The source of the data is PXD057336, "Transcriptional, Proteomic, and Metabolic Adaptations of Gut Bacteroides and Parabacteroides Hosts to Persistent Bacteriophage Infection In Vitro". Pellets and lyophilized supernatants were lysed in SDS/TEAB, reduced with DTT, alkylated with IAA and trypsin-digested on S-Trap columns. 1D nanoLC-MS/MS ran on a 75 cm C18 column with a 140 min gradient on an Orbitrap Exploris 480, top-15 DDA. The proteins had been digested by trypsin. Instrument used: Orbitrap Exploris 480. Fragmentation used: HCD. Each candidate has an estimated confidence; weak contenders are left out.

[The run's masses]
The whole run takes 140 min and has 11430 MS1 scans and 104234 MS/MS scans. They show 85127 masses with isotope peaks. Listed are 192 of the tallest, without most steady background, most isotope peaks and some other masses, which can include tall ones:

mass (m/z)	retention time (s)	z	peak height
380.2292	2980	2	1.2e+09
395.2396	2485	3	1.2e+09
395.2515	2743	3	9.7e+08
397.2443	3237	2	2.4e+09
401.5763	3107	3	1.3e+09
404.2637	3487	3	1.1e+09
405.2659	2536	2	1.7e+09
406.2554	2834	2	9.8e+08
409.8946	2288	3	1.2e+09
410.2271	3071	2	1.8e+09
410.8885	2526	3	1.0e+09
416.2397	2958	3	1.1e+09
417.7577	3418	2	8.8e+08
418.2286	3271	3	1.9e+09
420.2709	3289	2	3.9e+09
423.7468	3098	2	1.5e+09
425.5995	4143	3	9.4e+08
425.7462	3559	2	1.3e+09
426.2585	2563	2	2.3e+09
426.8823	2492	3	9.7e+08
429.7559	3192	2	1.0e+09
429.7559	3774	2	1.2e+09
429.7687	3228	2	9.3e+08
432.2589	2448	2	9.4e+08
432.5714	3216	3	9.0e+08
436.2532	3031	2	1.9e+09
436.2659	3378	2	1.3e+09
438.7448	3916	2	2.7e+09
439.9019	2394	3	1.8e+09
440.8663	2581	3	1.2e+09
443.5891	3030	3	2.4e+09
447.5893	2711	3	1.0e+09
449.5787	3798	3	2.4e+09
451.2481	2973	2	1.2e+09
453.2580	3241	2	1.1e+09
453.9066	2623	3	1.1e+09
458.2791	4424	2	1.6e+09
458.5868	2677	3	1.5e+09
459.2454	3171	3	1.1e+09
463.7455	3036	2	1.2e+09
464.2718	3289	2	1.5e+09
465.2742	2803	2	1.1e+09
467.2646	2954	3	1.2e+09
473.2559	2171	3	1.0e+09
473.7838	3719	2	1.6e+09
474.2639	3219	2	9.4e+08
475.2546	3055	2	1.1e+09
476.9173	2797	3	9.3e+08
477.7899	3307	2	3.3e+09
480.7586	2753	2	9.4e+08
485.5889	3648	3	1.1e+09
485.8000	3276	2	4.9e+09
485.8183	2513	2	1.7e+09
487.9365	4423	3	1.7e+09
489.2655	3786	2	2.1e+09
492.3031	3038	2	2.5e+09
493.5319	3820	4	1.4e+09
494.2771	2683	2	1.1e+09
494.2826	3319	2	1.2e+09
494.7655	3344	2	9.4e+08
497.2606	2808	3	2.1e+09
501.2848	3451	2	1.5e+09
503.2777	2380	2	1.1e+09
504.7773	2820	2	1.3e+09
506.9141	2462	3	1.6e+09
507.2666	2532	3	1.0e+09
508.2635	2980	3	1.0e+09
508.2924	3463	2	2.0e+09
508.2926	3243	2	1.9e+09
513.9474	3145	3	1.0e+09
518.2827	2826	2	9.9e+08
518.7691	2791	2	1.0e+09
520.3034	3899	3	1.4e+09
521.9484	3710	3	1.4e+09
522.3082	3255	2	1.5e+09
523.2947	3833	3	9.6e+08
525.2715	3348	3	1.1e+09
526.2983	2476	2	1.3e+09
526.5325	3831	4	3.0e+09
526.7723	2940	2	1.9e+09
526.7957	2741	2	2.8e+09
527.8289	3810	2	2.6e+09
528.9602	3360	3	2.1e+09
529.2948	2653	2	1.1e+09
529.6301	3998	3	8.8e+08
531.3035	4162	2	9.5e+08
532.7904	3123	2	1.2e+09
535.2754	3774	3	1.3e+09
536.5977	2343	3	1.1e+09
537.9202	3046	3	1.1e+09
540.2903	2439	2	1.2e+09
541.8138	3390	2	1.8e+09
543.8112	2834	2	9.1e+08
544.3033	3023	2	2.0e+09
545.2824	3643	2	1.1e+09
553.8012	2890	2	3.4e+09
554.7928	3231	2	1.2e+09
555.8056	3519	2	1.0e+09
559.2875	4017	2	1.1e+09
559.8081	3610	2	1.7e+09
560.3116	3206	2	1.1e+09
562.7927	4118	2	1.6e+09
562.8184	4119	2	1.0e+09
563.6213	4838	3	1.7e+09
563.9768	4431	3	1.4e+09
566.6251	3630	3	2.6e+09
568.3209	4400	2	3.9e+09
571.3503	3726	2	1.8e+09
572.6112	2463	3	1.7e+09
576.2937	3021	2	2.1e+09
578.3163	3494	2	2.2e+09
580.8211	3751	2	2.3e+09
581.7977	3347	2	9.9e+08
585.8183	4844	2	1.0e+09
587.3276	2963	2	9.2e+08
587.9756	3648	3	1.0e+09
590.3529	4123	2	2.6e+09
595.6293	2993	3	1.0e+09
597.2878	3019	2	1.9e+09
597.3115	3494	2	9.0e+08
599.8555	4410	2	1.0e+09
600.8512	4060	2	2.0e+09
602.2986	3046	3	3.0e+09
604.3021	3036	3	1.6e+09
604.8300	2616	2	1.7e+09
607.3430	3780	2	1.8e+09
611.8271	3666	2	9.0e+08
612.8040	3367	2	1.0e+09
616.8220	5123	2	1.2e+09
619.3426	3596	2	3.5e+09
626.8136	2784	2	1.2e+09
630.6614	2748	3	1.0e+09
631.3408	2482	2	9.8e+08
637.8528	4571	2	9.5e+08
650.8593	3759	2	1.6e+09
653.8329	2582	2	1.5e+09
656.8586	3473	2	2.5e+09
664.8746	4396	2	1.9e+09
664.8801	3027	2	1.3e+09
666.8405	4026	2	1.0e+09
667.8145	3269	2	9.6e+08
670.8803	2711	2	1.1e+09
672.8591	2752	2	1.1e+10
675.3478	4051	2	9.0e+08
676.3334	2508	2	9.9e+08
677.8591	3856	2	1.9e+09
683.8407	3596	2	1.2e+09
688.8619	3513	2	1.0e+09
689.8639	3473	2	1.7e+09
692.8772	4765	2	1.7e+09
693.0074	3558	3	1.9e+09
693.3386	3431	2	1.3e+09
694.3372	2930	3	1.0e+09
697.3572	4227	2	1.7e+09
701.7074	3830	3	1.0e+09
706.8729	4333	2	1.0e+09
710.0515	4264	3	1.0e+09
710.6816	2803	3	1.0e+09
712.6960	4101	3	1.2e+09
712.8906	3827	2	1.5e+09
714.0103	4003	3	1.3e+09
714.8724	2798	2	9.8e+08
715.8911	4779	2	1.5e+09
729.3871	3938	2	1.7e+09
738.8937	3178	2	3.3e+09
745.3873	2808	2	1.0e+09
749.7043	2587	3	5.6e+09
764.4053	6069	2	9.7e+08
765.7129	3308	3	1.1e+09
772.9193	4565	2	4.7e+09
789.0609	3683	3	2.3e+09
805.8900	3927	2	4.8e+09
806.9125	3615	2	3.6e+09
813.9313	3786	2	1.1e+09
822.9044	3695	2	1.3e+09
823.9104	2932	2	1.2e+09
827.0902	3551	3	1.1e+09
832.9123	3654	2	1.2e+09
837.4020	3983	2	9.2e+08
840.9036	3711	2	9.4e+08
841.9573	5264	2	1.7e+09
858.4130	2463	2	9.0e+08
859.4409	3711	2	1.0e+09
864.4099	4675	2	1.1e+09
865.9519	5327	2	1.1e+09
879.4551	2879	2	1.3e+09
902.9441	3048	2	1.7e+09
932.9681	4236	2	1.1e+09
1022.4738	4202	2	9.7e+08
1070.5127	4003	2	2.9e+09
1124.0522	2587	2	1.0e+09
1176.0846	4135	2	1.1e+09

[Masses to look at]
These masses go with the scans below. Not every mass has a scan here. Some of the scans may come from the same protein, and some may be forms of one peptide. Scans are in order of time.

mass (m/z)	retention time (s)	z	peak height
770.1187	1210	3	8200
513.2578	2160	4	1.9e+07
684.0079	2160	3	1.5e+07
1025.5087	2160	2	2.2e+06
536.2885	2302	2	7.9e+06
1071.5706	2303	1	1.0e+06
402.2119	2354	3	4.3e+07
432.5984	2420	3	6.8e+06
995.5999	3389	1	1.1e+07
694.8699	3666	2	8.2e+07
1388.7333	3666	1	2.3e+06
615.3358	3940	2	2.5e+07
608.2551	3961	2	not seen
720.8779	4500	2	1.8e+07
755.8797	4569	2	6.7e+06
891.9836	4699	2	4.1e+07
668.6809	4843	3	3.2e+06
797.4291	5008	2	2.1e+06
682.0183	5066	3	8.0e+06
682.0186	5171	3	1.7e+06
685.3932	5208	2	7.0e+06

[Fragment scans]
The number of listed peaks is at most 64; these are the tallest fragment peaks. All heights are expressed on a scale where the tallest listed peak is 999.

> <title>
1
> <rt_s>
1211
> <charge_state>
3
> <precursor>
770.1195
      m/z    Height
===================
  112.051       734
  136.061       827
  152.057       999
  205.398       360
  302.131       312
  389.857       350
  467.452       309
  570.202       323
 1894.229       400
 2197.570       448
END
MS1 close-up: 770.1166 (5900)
Top hit: no peptide assigned

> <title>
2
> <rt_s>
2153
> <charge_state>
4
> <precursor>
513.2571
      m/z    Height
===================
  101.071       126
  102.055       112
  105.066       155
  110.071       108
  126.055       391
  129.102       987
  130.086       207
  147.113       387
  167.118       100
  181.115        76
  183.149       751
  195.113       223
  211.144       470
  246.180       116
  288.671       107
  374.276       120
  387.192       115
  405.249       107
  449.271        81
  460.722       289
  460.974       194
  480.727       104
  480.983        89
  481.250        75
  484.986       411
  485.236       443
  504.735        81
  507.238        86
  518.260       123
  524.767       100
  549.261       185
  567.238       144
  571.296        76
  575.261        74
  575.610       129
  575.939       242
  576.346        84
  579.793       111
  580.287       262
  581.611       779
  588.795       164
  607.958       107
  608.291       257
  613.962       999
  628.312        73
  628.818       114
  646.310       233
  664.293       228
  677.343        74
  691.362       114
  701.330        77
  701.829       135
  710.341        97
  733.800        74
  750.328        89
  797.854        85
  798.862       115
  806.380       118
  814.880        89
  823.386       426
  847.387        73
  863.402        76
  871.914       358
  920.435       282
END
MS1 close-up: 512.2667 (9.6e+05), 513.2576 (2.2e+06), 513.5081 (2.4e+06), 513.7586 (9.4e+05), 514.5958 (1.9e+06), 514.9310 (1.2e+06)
Top hit: LPPPPEQDQKNDDSDKVK 0.99
Interpreted peaks: y1 = 147.113, y2 = 246.180, y3 = 374.276, y5²⁺ = 288.671, y6 = 691.362, y8 = 920.435, y8²⁺ = 460.722, y9²⁺ = 524.767, y10²⁺ = 588.795, y11²⁺ = 646.310, y12²⁺ = 710.341, y14²⁺ = 823.386, y14³⁺ = 549.261, y15²⁺ = 871.914, y15³⁺ = 581.611, y16³⁺ = 613.962, y17⁴⁺ = 484.986, b2 = 211.144, b4 = 405.249, y1-H2O = 129.102, y1-NH3 = 130.086, y10-H2O²⁺ = 579.793, y10-NH3²⁺ = 580.287, y12-H2O²⁺ = 701.330, y12-NH3²⁺ = 701.829, y14-NH3²⁺ = 814.880, y15-NH3²⁺ = 863.402, a2 = 183.149, int PP-CO = 167.118, int PP = 195.113, int PPPPE = 518.260, int PPEQD = 567.238, int PPPEQD = 664.293, imm. Q = 101.071, imm. E = 102.055, y17⁴⁺ iso1 = 485.236

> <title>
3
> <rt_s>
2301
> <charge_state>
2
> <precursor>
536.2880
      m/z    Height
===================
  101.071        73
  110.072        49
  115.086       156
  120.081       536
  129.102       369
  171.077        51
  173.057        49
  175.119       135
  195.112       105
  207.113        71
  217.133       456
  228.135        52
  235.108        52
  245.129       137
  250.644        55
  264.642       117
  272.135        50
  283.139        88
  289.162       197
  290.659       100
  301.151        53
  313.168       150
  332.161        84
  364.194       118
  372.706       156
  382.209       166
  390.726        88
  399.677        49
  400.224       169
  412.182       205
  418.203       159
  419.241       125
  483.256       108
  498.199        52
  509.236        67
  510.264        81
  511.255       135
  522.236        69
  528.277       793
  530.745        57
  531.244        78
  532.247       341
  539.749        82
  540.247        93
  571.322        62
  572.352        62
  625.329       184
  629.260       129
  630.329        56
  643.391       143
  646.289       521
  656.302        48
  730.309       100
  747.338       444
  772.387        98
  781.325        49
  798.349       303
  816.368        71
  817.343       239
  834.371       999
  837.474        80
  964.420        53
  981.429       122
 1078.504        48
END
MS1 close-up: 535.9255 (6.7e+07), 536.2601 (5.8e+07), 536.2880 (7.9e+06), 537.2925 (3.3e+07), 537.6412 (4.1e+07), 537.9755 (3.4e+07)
Top hit: AYGHAVNLAR 0.90
Interpreted peaks: y1 = 175.119, y5 = 572.352, y6 = 643.391, y7²⁺ = 390.726, y8 = 837.474, y8²⁺ = 419.241, b2 = 235.108, y7-NH3²⁺ = 382.209, a2 = 207.113, imm. H = 110.072
Further peaks fit a co-eluting peptide: GDKVQPFSTNNENR/3 at m/z 535.93, with b2 = 173.057, y2 = 289.162, b3 = 301.151, y3 = 418.203, b5 = 528.277, y4 = 532.247, b6 = 625.329, y5 = 646.289, y6 = 747.338, y7 = 834.371

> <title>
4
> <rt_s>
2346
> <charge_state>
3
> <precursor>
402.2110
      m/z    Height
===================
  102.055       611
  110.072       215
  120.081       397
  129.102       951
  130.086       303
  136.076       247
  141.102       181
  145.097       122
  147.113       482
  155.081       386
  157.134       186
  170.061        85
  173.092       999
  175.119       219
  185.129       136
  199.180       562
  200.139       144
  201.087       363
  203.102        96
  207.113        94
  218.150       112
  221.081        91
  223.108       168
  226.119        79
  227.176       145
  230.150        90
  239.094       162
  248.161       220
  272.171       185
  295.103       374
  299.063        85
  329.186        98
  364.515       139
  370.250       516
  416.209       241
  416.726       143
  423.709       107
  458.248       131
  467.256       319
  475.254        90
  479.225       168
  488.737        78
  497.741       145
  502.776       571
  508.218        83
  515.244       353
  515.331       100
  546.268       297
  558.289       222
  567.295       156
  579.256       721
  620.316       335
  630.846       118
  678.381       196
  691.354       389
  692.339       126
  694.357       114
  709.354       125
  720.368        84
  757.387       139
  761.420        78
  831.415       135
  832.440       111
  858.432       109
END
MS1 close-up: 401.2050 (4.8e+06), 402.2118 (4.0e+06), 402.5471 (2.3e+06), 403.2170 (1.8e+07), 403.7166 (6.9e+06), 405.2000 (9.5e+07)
Top hit: IPYHEDFKR 0.90
Interpreted peaks: y1 = 175.119, y5 = 694.357, y6 = 831.415, y6²⁺ = 416.209, y7²⁺ = 497.741, y8²⁺ = 546.268, y8³⁺ = 364.515, y7-H2O²⁺ = 488.737, imm. E = 102.055, imm. H = 110.072, imm. F = 120.081, imm. Y = 136.076

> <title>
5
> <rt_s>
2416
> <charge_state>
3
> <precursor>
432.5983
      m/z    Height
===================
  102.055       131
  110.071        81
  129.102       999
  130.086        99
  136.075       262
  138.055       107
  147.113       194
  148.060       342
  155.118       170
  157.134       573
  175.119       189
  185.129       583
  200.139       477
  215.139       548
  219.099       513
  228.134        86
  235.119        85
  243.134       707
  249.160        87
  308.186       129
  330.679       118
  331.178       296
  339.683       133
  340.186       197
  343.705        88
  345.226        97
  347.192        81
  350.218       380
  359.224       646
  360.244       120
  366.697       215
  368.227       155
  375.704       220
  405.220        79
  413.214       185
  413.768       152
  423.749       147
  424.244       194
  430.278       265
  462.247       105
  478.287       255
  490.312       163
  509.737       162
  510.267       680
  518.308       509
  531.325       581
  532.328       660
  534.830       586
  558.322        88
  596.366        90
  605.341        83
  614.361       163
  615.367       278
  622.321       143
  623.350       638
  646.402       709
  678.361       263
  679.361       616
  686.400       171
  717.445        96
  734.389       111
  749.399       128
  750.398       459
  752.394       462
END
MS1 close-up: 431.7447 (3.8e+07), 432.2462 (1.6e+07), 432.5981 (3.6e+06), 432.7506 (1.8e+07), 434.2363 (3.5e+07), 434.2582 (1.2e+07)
Top hit: not identified

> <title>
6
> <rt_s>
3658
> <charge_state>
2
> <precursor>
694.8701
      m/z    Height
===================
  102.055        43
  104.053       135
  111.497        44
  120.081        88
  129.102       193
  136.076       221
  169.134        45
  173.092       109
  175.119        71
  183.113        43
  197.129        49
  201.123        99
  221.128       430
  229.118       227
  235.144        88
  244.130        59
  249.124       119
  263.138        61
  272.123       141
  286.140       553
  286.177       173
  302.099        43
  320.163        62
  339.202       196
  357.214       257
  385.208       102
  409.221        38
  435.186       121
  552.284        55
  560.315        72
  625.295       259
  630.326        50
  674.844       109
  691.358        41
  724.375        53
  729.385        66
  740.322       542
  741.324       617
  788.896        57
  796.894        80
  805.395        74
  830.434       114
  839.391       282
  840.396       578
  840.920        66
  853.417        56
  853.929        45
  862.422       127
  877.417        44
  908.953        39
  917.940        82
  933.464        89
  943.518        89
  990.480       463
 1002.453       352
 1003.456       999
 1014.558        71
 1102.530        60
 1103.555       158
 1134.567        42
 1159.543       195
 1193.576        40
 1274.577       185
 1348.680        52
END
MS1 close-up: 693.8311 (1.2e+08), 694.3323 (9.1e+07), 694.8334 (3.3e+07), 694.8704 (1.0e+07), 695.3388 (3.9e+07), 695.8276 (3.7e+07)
Top hit: TAIIGAGNMGGSIAR 0.99
Interpreted peaks: y1 = 175.119, y6 = 560.315, y7 = 691.358, y8 = 805.395, y9 = 862.422, y10 = 933.464, y11 = 990.480, y12 = 1103.555, y12²⁺ = 552.284, b2 = 173.092, b3 = 286.177, imm. M = 104.053
Further peaks fit a co-eluting peptide: TFEEEVGNYALTGKENGPK/3 at m/z 695.00, with b2 = 249.124, y7 = 729.385, y8 = 830.434, y9 = 943.518, y10 = 1014.558, y13 = 1348.680

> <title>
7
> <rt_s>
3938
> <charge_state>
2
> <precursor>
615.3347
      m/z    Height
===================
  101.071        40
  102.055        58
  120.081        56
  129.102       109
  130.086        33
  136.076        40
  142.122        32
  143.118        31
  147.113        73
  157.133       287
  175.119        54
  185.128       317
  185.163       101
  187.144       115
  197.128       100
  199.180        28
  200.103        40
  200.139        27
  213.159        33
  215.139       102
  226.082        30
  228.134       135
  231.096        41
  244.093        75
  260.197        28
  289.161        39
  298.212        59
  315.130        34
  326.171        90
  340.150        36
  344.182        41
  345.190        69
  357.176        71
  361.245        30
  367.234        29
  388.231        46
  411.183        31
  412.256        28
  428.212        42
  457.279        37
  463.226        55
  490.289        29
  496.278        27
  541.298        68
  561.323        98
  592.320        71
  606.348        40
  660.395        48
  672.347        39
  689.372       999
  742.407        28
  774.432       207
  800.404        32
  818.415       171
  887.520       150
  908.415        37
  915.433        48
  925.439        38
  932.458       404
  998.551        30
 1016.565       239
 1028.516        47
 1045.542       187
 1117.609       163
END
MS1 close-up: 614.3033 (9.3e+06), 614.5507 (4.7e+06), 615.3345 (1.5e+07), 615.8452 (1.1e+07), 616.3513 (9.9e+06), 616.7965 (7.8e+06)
Top hit: ALLNEPGFVNR 0.99
Interpreted peaks: y1 = 175.119, y2 = 289.161, y3 = 388.231, y5 = 592.320, y6 = 689.372, y6²⁺ = 345.190, y7 = 818.415, y8 = 932.458, y9 = 1045.542, b2 = 185.128, b3 = 298.212, b4 = 412.256, b5 = 541.298, y6-NH3 = 672.347, y7-H2O = 800.404, y8-NH3 = 915.433, y9-NH3 = 1028.516, a2 = 157.133, int LN-CO = 200.139, int NE-H2O = 226.082, int LN = 228.134, int NE = 244.093, int LNE = 357.176, imm. E = 102.055, imm. F = 120.081
Further peaks fit a co-eluting peptide: ITEINVAETLK/2 at m/z 615.85, with y1 = 147.113, b2 = 215.139, y2 = 260.197, b3 = 344.182, y3 = 361.245, y4 = 490.289, y5 = 561.323, y6 = 660.395, y7 = 774.432, y8 = 887.520, y9 = 1016.565, y10 = 1117.609

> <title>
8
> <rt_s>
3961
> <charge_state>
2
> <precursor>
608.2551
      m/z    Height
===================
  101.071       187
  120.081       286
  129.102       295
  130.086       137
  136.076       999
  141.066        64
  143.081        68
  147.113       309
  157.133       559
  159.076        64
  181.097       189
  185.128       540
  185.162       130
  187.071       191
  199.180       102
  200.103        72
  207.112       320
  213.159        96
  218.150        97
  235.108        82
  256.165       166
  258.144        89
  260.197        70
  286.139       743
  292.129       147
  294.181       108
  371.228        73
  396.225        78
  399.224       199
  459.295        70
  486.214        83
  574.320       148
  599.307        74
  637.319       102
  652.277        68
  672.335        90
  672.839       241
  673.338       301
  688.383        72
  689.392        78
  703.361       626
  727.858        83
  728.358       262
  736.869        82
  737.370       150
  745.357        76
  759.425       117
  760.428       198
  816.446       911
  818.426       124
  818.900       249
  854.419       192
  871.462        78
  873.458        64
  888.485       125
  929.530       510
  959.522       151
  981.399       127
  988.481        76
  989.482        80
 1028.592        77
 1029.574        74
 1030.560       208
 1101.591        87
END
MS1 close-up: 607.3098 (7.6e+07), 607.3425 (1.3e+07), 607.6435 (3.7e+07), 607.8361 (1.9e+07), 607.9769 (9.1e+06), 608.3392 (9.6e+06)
Top hit: SFDDVVDMC[Carbamidomethyl]K 0.90
Interpreted peaks: y1 = 147.113, y5 = 652.277, y8 = 981.399, b2 = 235.108, y1-H2O = 129.102, y1-NH3 = 130.086, a2 = 207.112, imm. F = 120.081

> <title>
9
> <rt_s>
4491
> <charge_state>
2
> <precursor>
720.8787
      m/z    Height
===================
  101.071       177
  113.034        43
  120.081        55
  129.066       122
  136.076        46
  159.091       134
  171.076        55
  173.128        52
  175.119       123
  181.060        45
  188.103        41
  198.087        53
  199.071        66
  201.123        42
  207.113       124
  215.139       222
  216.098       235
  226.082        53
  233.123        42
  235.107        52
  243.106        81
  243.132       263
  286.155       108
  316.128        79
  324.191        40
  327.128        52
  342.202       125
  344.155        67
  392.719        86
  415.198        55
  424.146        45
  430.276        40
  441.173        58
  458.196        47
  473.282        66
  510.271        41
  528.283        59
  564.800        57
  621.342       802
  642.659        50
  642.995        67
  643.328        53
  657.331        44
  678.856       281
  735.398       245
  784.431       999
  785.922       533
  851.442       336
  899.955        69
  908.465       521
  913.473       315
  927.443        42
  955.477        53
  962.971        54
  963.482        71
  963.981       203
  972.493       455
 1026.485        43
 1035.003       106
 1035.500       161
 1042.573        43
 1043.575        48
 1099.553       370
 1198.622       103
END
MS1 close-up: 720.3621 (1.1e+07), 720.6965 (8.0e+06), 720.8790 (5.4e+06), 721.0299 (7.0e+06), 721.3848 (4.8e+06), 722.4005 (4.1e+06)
Top hit: EIVWEPAGEGVVR 0.99
Interpreted peaks: y1 = 175.119, y4 = 430.276, y8 = 784.431, y8²⁺ = 392.719, y9 = 913.473, y10 = 1099.553, y11 = 1198.622, b2 = 243.132, b3 = 342.202, b4 = 528.283, b3-H2O = 324.191, b4-H2O = 510.271, a2 = 215.139, int VWE = 415.198, imm. W = 159.091
Further peaks fit a co-eluting peptide: TNQNMTIDLRPIC[Carbamidomethyl]EIGQR/3 at m/z 720.36, with b2 = 216.098, b3 = 344.155, b4 = 458.196, y4 = 473.282, y8 = 972.493

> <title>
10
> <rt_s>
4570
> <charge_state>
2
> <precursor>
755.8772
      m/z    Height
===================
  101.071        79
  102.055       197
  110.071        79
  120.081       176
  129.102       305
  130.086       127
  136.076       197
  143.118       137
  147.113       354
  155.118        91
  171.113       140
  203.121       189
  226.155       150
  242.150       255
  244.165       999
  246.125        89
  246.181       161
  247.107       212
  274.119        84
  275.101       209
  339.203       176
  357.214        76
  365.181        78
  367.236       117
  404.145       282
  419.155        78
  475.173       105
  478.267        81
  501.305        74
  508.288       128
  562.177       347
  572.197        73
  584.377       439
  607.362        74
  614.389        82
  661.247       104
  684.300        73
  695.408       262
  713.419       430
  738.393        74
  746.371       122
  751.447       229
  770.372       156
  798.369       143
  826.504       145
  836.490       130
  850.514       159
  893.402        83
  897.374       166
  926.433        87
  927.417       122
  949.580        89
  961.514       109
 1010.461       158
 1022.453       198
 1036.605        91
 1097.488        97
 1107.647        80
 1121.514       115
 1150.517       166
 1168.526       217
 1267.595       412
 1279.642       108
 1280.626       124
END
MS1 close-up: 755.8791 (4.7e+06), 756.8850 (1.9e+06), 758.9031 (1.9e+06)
Top hit: [Gln->pyro-Glu]-QGDYDVVHLSAVPK 0.99
Interpreted peaks: y1 = 147.113, y2 = 244.165, y5 = 501.305, y6 = 614.389, y7 = 751.447, y8 = 850.514, y9 = 949.580, b5 = 562.177, b6 = 661.247, b8 = 897.374, b9 = 1010.461, b10 = 1097.488, b11 = 1168.526, b12 = 1267.595, y1-H2O = 129.102, y1-NH3 = 130.086, y2-H2O = 226.155, b11-H2O = 1150.517, imm. Q = 101.071, imm. H = 110.071, imm. Y = 136.076
Further peaks fit a co-eluting peptide: GIAFVEM[Oxidation]EDAAAAAK/2 at m/z 755.37, with b2 = 171.113, b3 = 242.150, y8 = 746.371, b8 = 893.402, y11 = 1121.514

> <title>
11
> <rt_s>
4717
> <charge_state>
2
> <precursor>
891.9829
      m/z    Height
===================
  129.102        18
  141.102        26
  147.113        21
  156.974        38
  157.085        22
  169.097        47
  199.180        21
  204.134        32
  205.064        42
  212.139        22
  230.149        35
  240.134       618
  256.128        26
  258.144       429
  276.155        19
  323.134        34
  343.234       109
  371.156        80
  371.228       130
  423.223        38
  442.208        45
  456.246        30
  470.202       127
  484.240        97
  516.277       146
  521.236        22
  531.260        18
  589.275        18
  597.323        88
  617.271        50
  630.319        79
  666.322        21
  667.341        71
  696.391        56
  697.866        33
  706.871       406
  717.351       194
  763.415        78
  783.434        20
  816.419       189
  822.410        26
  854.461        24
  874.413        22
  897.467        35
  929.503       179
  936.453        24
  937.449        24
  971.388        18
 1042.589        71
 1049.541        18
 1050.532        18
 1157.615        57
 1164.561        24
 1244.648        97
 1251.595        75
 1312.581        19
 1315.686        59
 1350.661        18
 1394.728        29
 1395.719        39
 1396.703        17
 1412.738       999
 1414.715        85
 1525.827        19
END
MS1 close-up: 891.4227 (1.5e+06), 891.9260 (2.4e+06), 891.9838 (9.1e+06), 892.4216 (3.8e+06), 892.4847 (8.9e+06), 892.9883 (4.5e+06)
Top hit: GSIIPASDIIVSNPSQGK 0.99
Interpreted peaks: y1 = 147.113, y2 = 204.134, y5 = 516.277, y6 = 630.319, y7 = 717.351, y8 = 816.419, y9 = 929.503, y10 = 1042.589, y11 = 1157.615, y12 = 1244.648, y13 = 1315.686, y14 = 1412.738, y14²⁺ = 706.871, y15 = 1525.827, y15²⁺ = 763.415, b3 = 258.144, b4 = 371.228, b9 = 854.461, y1-H2O = 129.102, y9-H2O²⁺ = 456.246, y14-H2O = 1394.728, y14-NH3 = 1395.719, y14-H2O²⁺ = 697.866, b3-H2O = 240.134, a3 = 230.149, a4 = 343.234, int PA-CO = 141.102, int PA = 169.097, int PAS = 256.128, int PASD = 371.156, int PASDI = 484.240, int PASDII = 597.323
Further peaks fit a co-eluting peptide: GM[Oxidation]LNVSDLNGVNTFER/2 at m/z 891.43, with b2 = 205.064, b5 = 531.260, y5 = 666.322, y7 = 822.410, y8 = 936.453, y9 = 1049.541, y10 = 1164.561, y11 = 1251.595, y12 = 1350.661

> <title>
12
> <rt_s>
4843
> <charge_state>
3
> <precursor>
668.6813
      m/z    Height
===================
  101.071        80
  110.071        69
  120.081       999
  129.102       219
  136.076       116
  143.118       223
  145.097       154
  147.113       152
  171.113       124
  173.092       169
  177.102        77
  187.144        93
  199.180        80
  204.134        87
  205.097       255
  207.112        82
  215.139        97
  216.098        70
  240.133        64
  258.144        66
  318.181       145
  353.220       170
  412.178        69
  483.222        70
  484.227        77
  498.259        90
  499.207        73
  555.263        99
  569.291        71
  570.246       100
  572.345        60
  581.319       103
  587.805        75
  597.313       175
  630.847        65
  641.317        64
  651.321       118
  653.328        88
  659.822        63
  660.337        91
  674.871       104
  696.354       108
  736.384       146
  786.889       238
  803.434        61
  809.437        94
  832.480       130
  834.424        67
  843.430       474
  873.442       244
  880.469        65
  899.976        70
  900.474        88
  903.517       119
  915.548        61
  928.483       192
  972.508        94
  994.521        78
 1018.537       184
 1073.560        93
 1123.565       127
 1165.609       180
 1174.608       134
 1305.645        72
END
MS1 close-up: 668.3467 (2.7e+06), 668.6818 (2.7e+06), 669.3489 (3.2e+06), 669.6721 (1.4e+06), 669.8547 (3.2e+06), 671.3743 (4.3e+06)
Top hit: none found

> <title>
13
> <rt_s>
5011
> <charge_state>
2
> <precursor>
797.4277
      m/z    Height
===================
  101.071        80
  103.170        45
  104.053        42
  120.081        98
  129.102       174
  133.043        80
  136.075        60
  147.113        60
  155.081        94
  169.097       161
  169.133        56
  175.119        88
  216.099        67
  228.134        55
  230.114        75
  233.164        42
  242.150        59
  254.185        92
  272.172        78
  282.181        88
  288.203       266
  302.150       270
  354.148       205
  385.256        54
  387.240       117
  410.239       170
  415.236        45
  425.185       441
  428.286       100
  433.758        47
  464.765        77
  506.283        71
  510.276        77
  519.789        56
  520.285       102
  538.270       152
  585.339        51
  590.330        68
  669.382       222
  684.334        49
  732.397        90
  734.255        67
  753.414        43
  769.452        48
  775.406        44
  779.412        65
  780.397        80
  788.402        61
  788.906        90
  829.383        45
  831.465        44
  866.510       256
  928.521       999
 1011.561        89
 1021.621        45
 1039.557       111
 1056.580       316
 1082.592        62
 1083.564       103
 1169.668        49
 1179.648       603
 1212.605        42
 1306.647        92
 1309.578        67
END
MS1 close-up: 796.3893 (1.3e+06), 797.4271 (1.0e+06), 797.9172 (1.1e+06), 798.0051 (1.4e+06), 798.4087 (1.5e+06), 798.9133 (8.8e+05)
Top hit: C[Pyro-carbamidomethyl]IPAIQPVSNKDLR 0.75; else another sequence or form 0.25
Interpreted peaks: y1 = 175.119, y2 = 288.203, y6 = 732.397, y7 = 831.465, y8 = 928.521, y8²⁺ = 464.765, y9 = 1056.580, y10 = 1169.668, y10²⁺ = 585.339, y12²⁺ = 669.382, b3 = 354.148, b4 = 425.185, b5 = 538.270, b12 = 1306.647, y9-NH3 = 1039.557, y9-H2O²⁺ = 519.789, y9-NH3²⁺ = 520.285, a5 = 510.276, precursor-NH3²⁺ = 788.906, int PA = 169.097, int IQ = 242.150, int IPA = 282.181, int PAIQ = 410.239, imm. Q = 101.071

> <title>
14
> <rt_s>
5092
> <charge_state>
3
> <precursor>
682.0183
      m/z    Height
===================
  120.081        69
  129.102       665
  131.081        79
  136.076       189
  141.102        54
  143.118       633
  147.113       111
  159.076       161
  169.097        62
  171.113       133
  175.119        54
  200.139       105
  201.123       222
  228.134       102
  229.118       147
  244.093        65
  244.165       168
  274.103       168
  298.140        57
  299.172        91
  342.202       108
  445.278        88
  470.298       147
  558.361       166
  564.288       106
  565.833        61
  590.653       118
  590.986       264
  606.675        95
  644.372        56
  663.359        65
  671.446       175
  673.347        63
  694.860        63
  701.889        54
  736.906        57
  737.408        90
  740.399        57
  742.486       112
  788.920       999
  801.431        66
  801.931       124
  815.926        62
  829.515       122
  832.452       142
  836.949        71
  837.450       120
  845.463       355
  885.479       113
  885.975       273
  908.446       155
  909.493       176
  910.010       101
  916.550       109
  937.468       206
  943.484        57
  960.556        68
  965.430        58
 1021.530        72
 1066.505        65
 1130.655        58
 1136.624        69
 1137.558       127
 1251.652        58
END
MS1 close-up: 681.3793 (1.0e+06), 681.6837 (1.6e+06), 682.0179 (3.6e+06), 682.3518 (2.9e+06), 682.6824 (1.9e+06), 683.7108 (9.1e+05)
Top hit: GINELEHDGYSSAIINAIK 0.99
Interpreted peaks: y1 = 147.113, y4 = 445.278, y5 = 558.361, y6 = 671.446, y7 = 742.486, y8 = 829.515, y9 = 916.550, y11 = 1136.624, y12 = 1251.652, y13²⁺ = 694.860, y15²⁺ = 815.926, y17²⁺ = 937.468, b2 = 171.113, b9 = 965.430, y1-H2O = 129.102, a2 = 143.118, int INA = 299.172, imm. Y = 136.076

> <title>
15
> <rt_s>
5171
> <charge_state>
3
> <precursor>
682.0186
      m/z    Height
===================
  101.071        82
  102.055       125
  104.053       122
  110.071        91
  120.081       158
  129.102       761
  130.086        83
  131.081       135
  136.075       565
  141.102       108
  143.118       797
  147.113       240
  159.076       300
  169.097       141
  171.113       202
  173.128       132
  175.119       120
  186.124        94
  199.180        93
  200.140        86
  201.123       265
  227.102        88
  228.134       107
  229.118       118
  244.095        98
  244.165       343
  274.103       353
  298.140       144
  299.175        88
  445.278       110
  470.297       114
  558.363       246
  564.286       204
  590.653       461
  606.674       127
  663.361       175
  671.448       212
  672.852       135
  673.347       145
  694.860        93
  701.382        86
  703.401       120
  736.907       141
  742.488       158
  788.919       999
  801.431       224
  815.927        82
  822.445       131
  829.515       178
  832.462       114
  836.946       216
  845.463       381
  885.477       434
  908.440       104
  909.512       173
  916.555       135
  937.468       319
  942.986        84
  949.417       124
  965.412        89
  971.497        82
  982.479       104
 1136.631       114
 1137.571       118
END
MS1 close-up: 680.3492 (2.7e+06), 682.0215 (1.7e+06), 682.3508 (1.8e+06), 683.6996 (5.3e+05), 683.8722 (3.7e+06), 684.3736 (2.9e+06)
The same precursor as scan 14. The peaks in common include scan 14's y6, y7, y8, y9, y11, y13²⁺, y15²⁺ and y17²⁺.
Top hit: GINELEHDGYSSAIINAIK 0.99
Interpreted peaks: y1 = 147.113, y4 = 445.278, y5 = 558.363, y6 = 671.448, y7 = 742.488, y8 = 829.515, y9 = 916.555, y11 = 1136.631, y13²⁺ = 694.860, y15²⁺ = 815.927, y17²⁺ = 937.468, b2 = 171.113, y1-H2O = 129.102, y1-NH3 = 130.086, a2 = 143.118, imm. E = 102.055, imm. H = 110.071, imm. Y = 136.075

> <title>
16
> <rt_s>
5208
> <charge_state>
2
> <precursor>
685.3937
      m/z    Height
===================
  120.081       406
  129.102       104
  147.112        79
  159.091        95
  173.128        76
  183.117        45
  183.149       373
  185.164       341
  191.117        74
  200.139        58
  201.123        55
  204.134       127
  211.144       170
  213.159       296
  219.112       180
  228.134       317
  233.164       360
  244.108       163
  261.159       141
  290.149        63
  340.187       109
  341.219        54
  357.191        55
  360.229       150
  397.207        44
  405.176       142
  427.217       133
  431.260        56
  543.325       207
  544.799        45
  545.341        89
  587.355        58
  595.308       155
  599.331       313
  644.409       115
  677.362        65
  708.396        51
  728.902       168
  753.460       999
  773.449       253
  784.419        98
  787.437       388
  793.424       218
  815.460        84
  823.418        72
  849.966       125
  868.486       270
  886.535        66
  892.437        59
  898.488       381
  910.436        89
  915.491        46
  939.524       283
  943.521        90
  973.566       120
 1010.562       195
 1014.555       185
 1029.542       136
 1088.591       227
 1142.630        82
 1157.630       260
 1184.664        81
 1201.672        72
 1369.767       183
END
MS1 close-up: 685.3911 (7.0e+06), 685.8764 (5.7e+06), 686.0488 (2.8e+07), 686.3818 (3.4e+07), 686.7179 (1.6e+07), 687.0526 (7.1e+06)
Top hit: VIFAADPIPSAIR 0.99
Interpreted peaks: y5 = 543.325, y7 = 753.460, y8 = 868.486, y9 = 939.524, y10 = 1010.562, y11 = 1157.630, b2 = 213.159, b3 = 360.229, b4 = 431.260, a2 = 185.164, int FAA = 290.149, int ADPI = 397.207, int FAAD = 405.176, imm. F = 120.081
Further peaks fit a co-eluting peptide: IFPIESPAIDSIEVNKVGK/3 at m/z 686.05, with y1 = 147.112, y2 = 204.134, b2 = 261.159, y5 = 545.341, y6 = 644.409, y7 = 773.449, b7 = 784.419, y8 = 886.535, y9 = 973.566, y10 = 1088.591, y11 = 1201.672, y13 = 1369.767

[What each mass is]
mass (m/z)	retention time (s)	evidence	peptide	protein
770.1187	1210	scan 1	unlabelled	-
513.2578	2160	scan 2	LPPPPEQDQKNDDSDKVK	Biopolymer transporter ExbD (A0A412YD84)
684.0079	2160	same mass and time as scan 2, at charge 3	LPPPPEQDQKNDDSDKVK	Biopolymer transporter ExbD (A0A412YD84)
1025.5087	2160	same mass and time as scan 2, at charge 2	LPPPPEQDQKNDDSDKVK	Biopolymer transporter ExbD (A0A412YD84)
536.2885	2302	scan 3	AYGHAVNLAR	namA
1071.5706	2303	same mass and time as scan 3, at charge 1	AYGHAVNLAR	namA
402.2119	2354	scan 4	IPYHEDFKR	Chloramphenicol acetyltransferase (A0A4Q5H6P9)
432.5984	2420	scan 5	unlabelled	-
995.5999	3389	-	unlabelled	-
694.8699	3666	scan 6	TAIIGAGNMGGSIAR	proC
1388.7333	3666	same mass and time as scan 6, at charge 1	TAIIGAGNMGGSIAR	proC
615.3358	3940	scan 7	ALLNEPGFVNR	namA
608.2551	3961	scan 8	SFDDVVDMC[Carbamidomethyl]K	Murein DD-endopeptidase MepM (A0A6N2W5A7)
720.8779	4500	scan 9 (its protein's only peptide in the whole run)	EIVWEPAGEGVVR	Cupin domain-containing protein (A0A3E4KV59) (rests on one peptide)
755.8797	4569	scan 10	[Gln->pyro-Glu]-QGDYDVVHLSAVPK	Chloramphenicol acetyltransferase (A0A4Q5H6P9)
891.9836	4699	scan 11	GSIIPASDIIVSNPSQGK	proC
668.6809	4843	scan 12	unlabelled	-
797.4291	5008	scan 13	C[Pyro-carbamidomethyl]IPAIQPVSNKDLR (uncertain)	Murein DD-endopeptidase MepM (A0A6N2W5A7), if the peptide is right
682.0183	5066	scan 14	GINELEHDGYSSAIINAIK	proC
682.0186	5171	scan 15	GINELEHDGYSSAIINAIK	proC
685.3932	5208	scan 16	VIFAADPIPSAIR	Murein DD-endopeptidase MepM (A0A6N2W5A7)

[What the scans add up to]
- Scans 3 and 7: 2 peptides of NADPH dehydrogenase (namA, A0A6N2R885, Bacteroides intestinalis). These scans cover residues 144-153 and 345-355 of its 406 residues.
- Scans 4 and 10: 2 peptides of Chloramphenicol acetyltransferase (EAJ06_20505, A0A4Q5H6P9, Bacteroides intestinalis). These scans cover residues 101-109 and 137-150 of its 219 residues.
- Scans 6, 11, 14 and 15: 3 peptides of Pyrroline-5-carboxylate reductase (proC, A0A6N2X8M3, Bacteroides intestinalis). These scans cover residues 3-17, 22-39 and 236-254 of its 258 residues.
- Scans 8 and 16: 2 peptides of Murein DD-endopeptidase MepM (mepM_1, A0A6N2W5A7, Bacteroides intestinalis). These scans cover residues 97-109 and 151-160 of its 322 residues. Scan 13 may belong here too.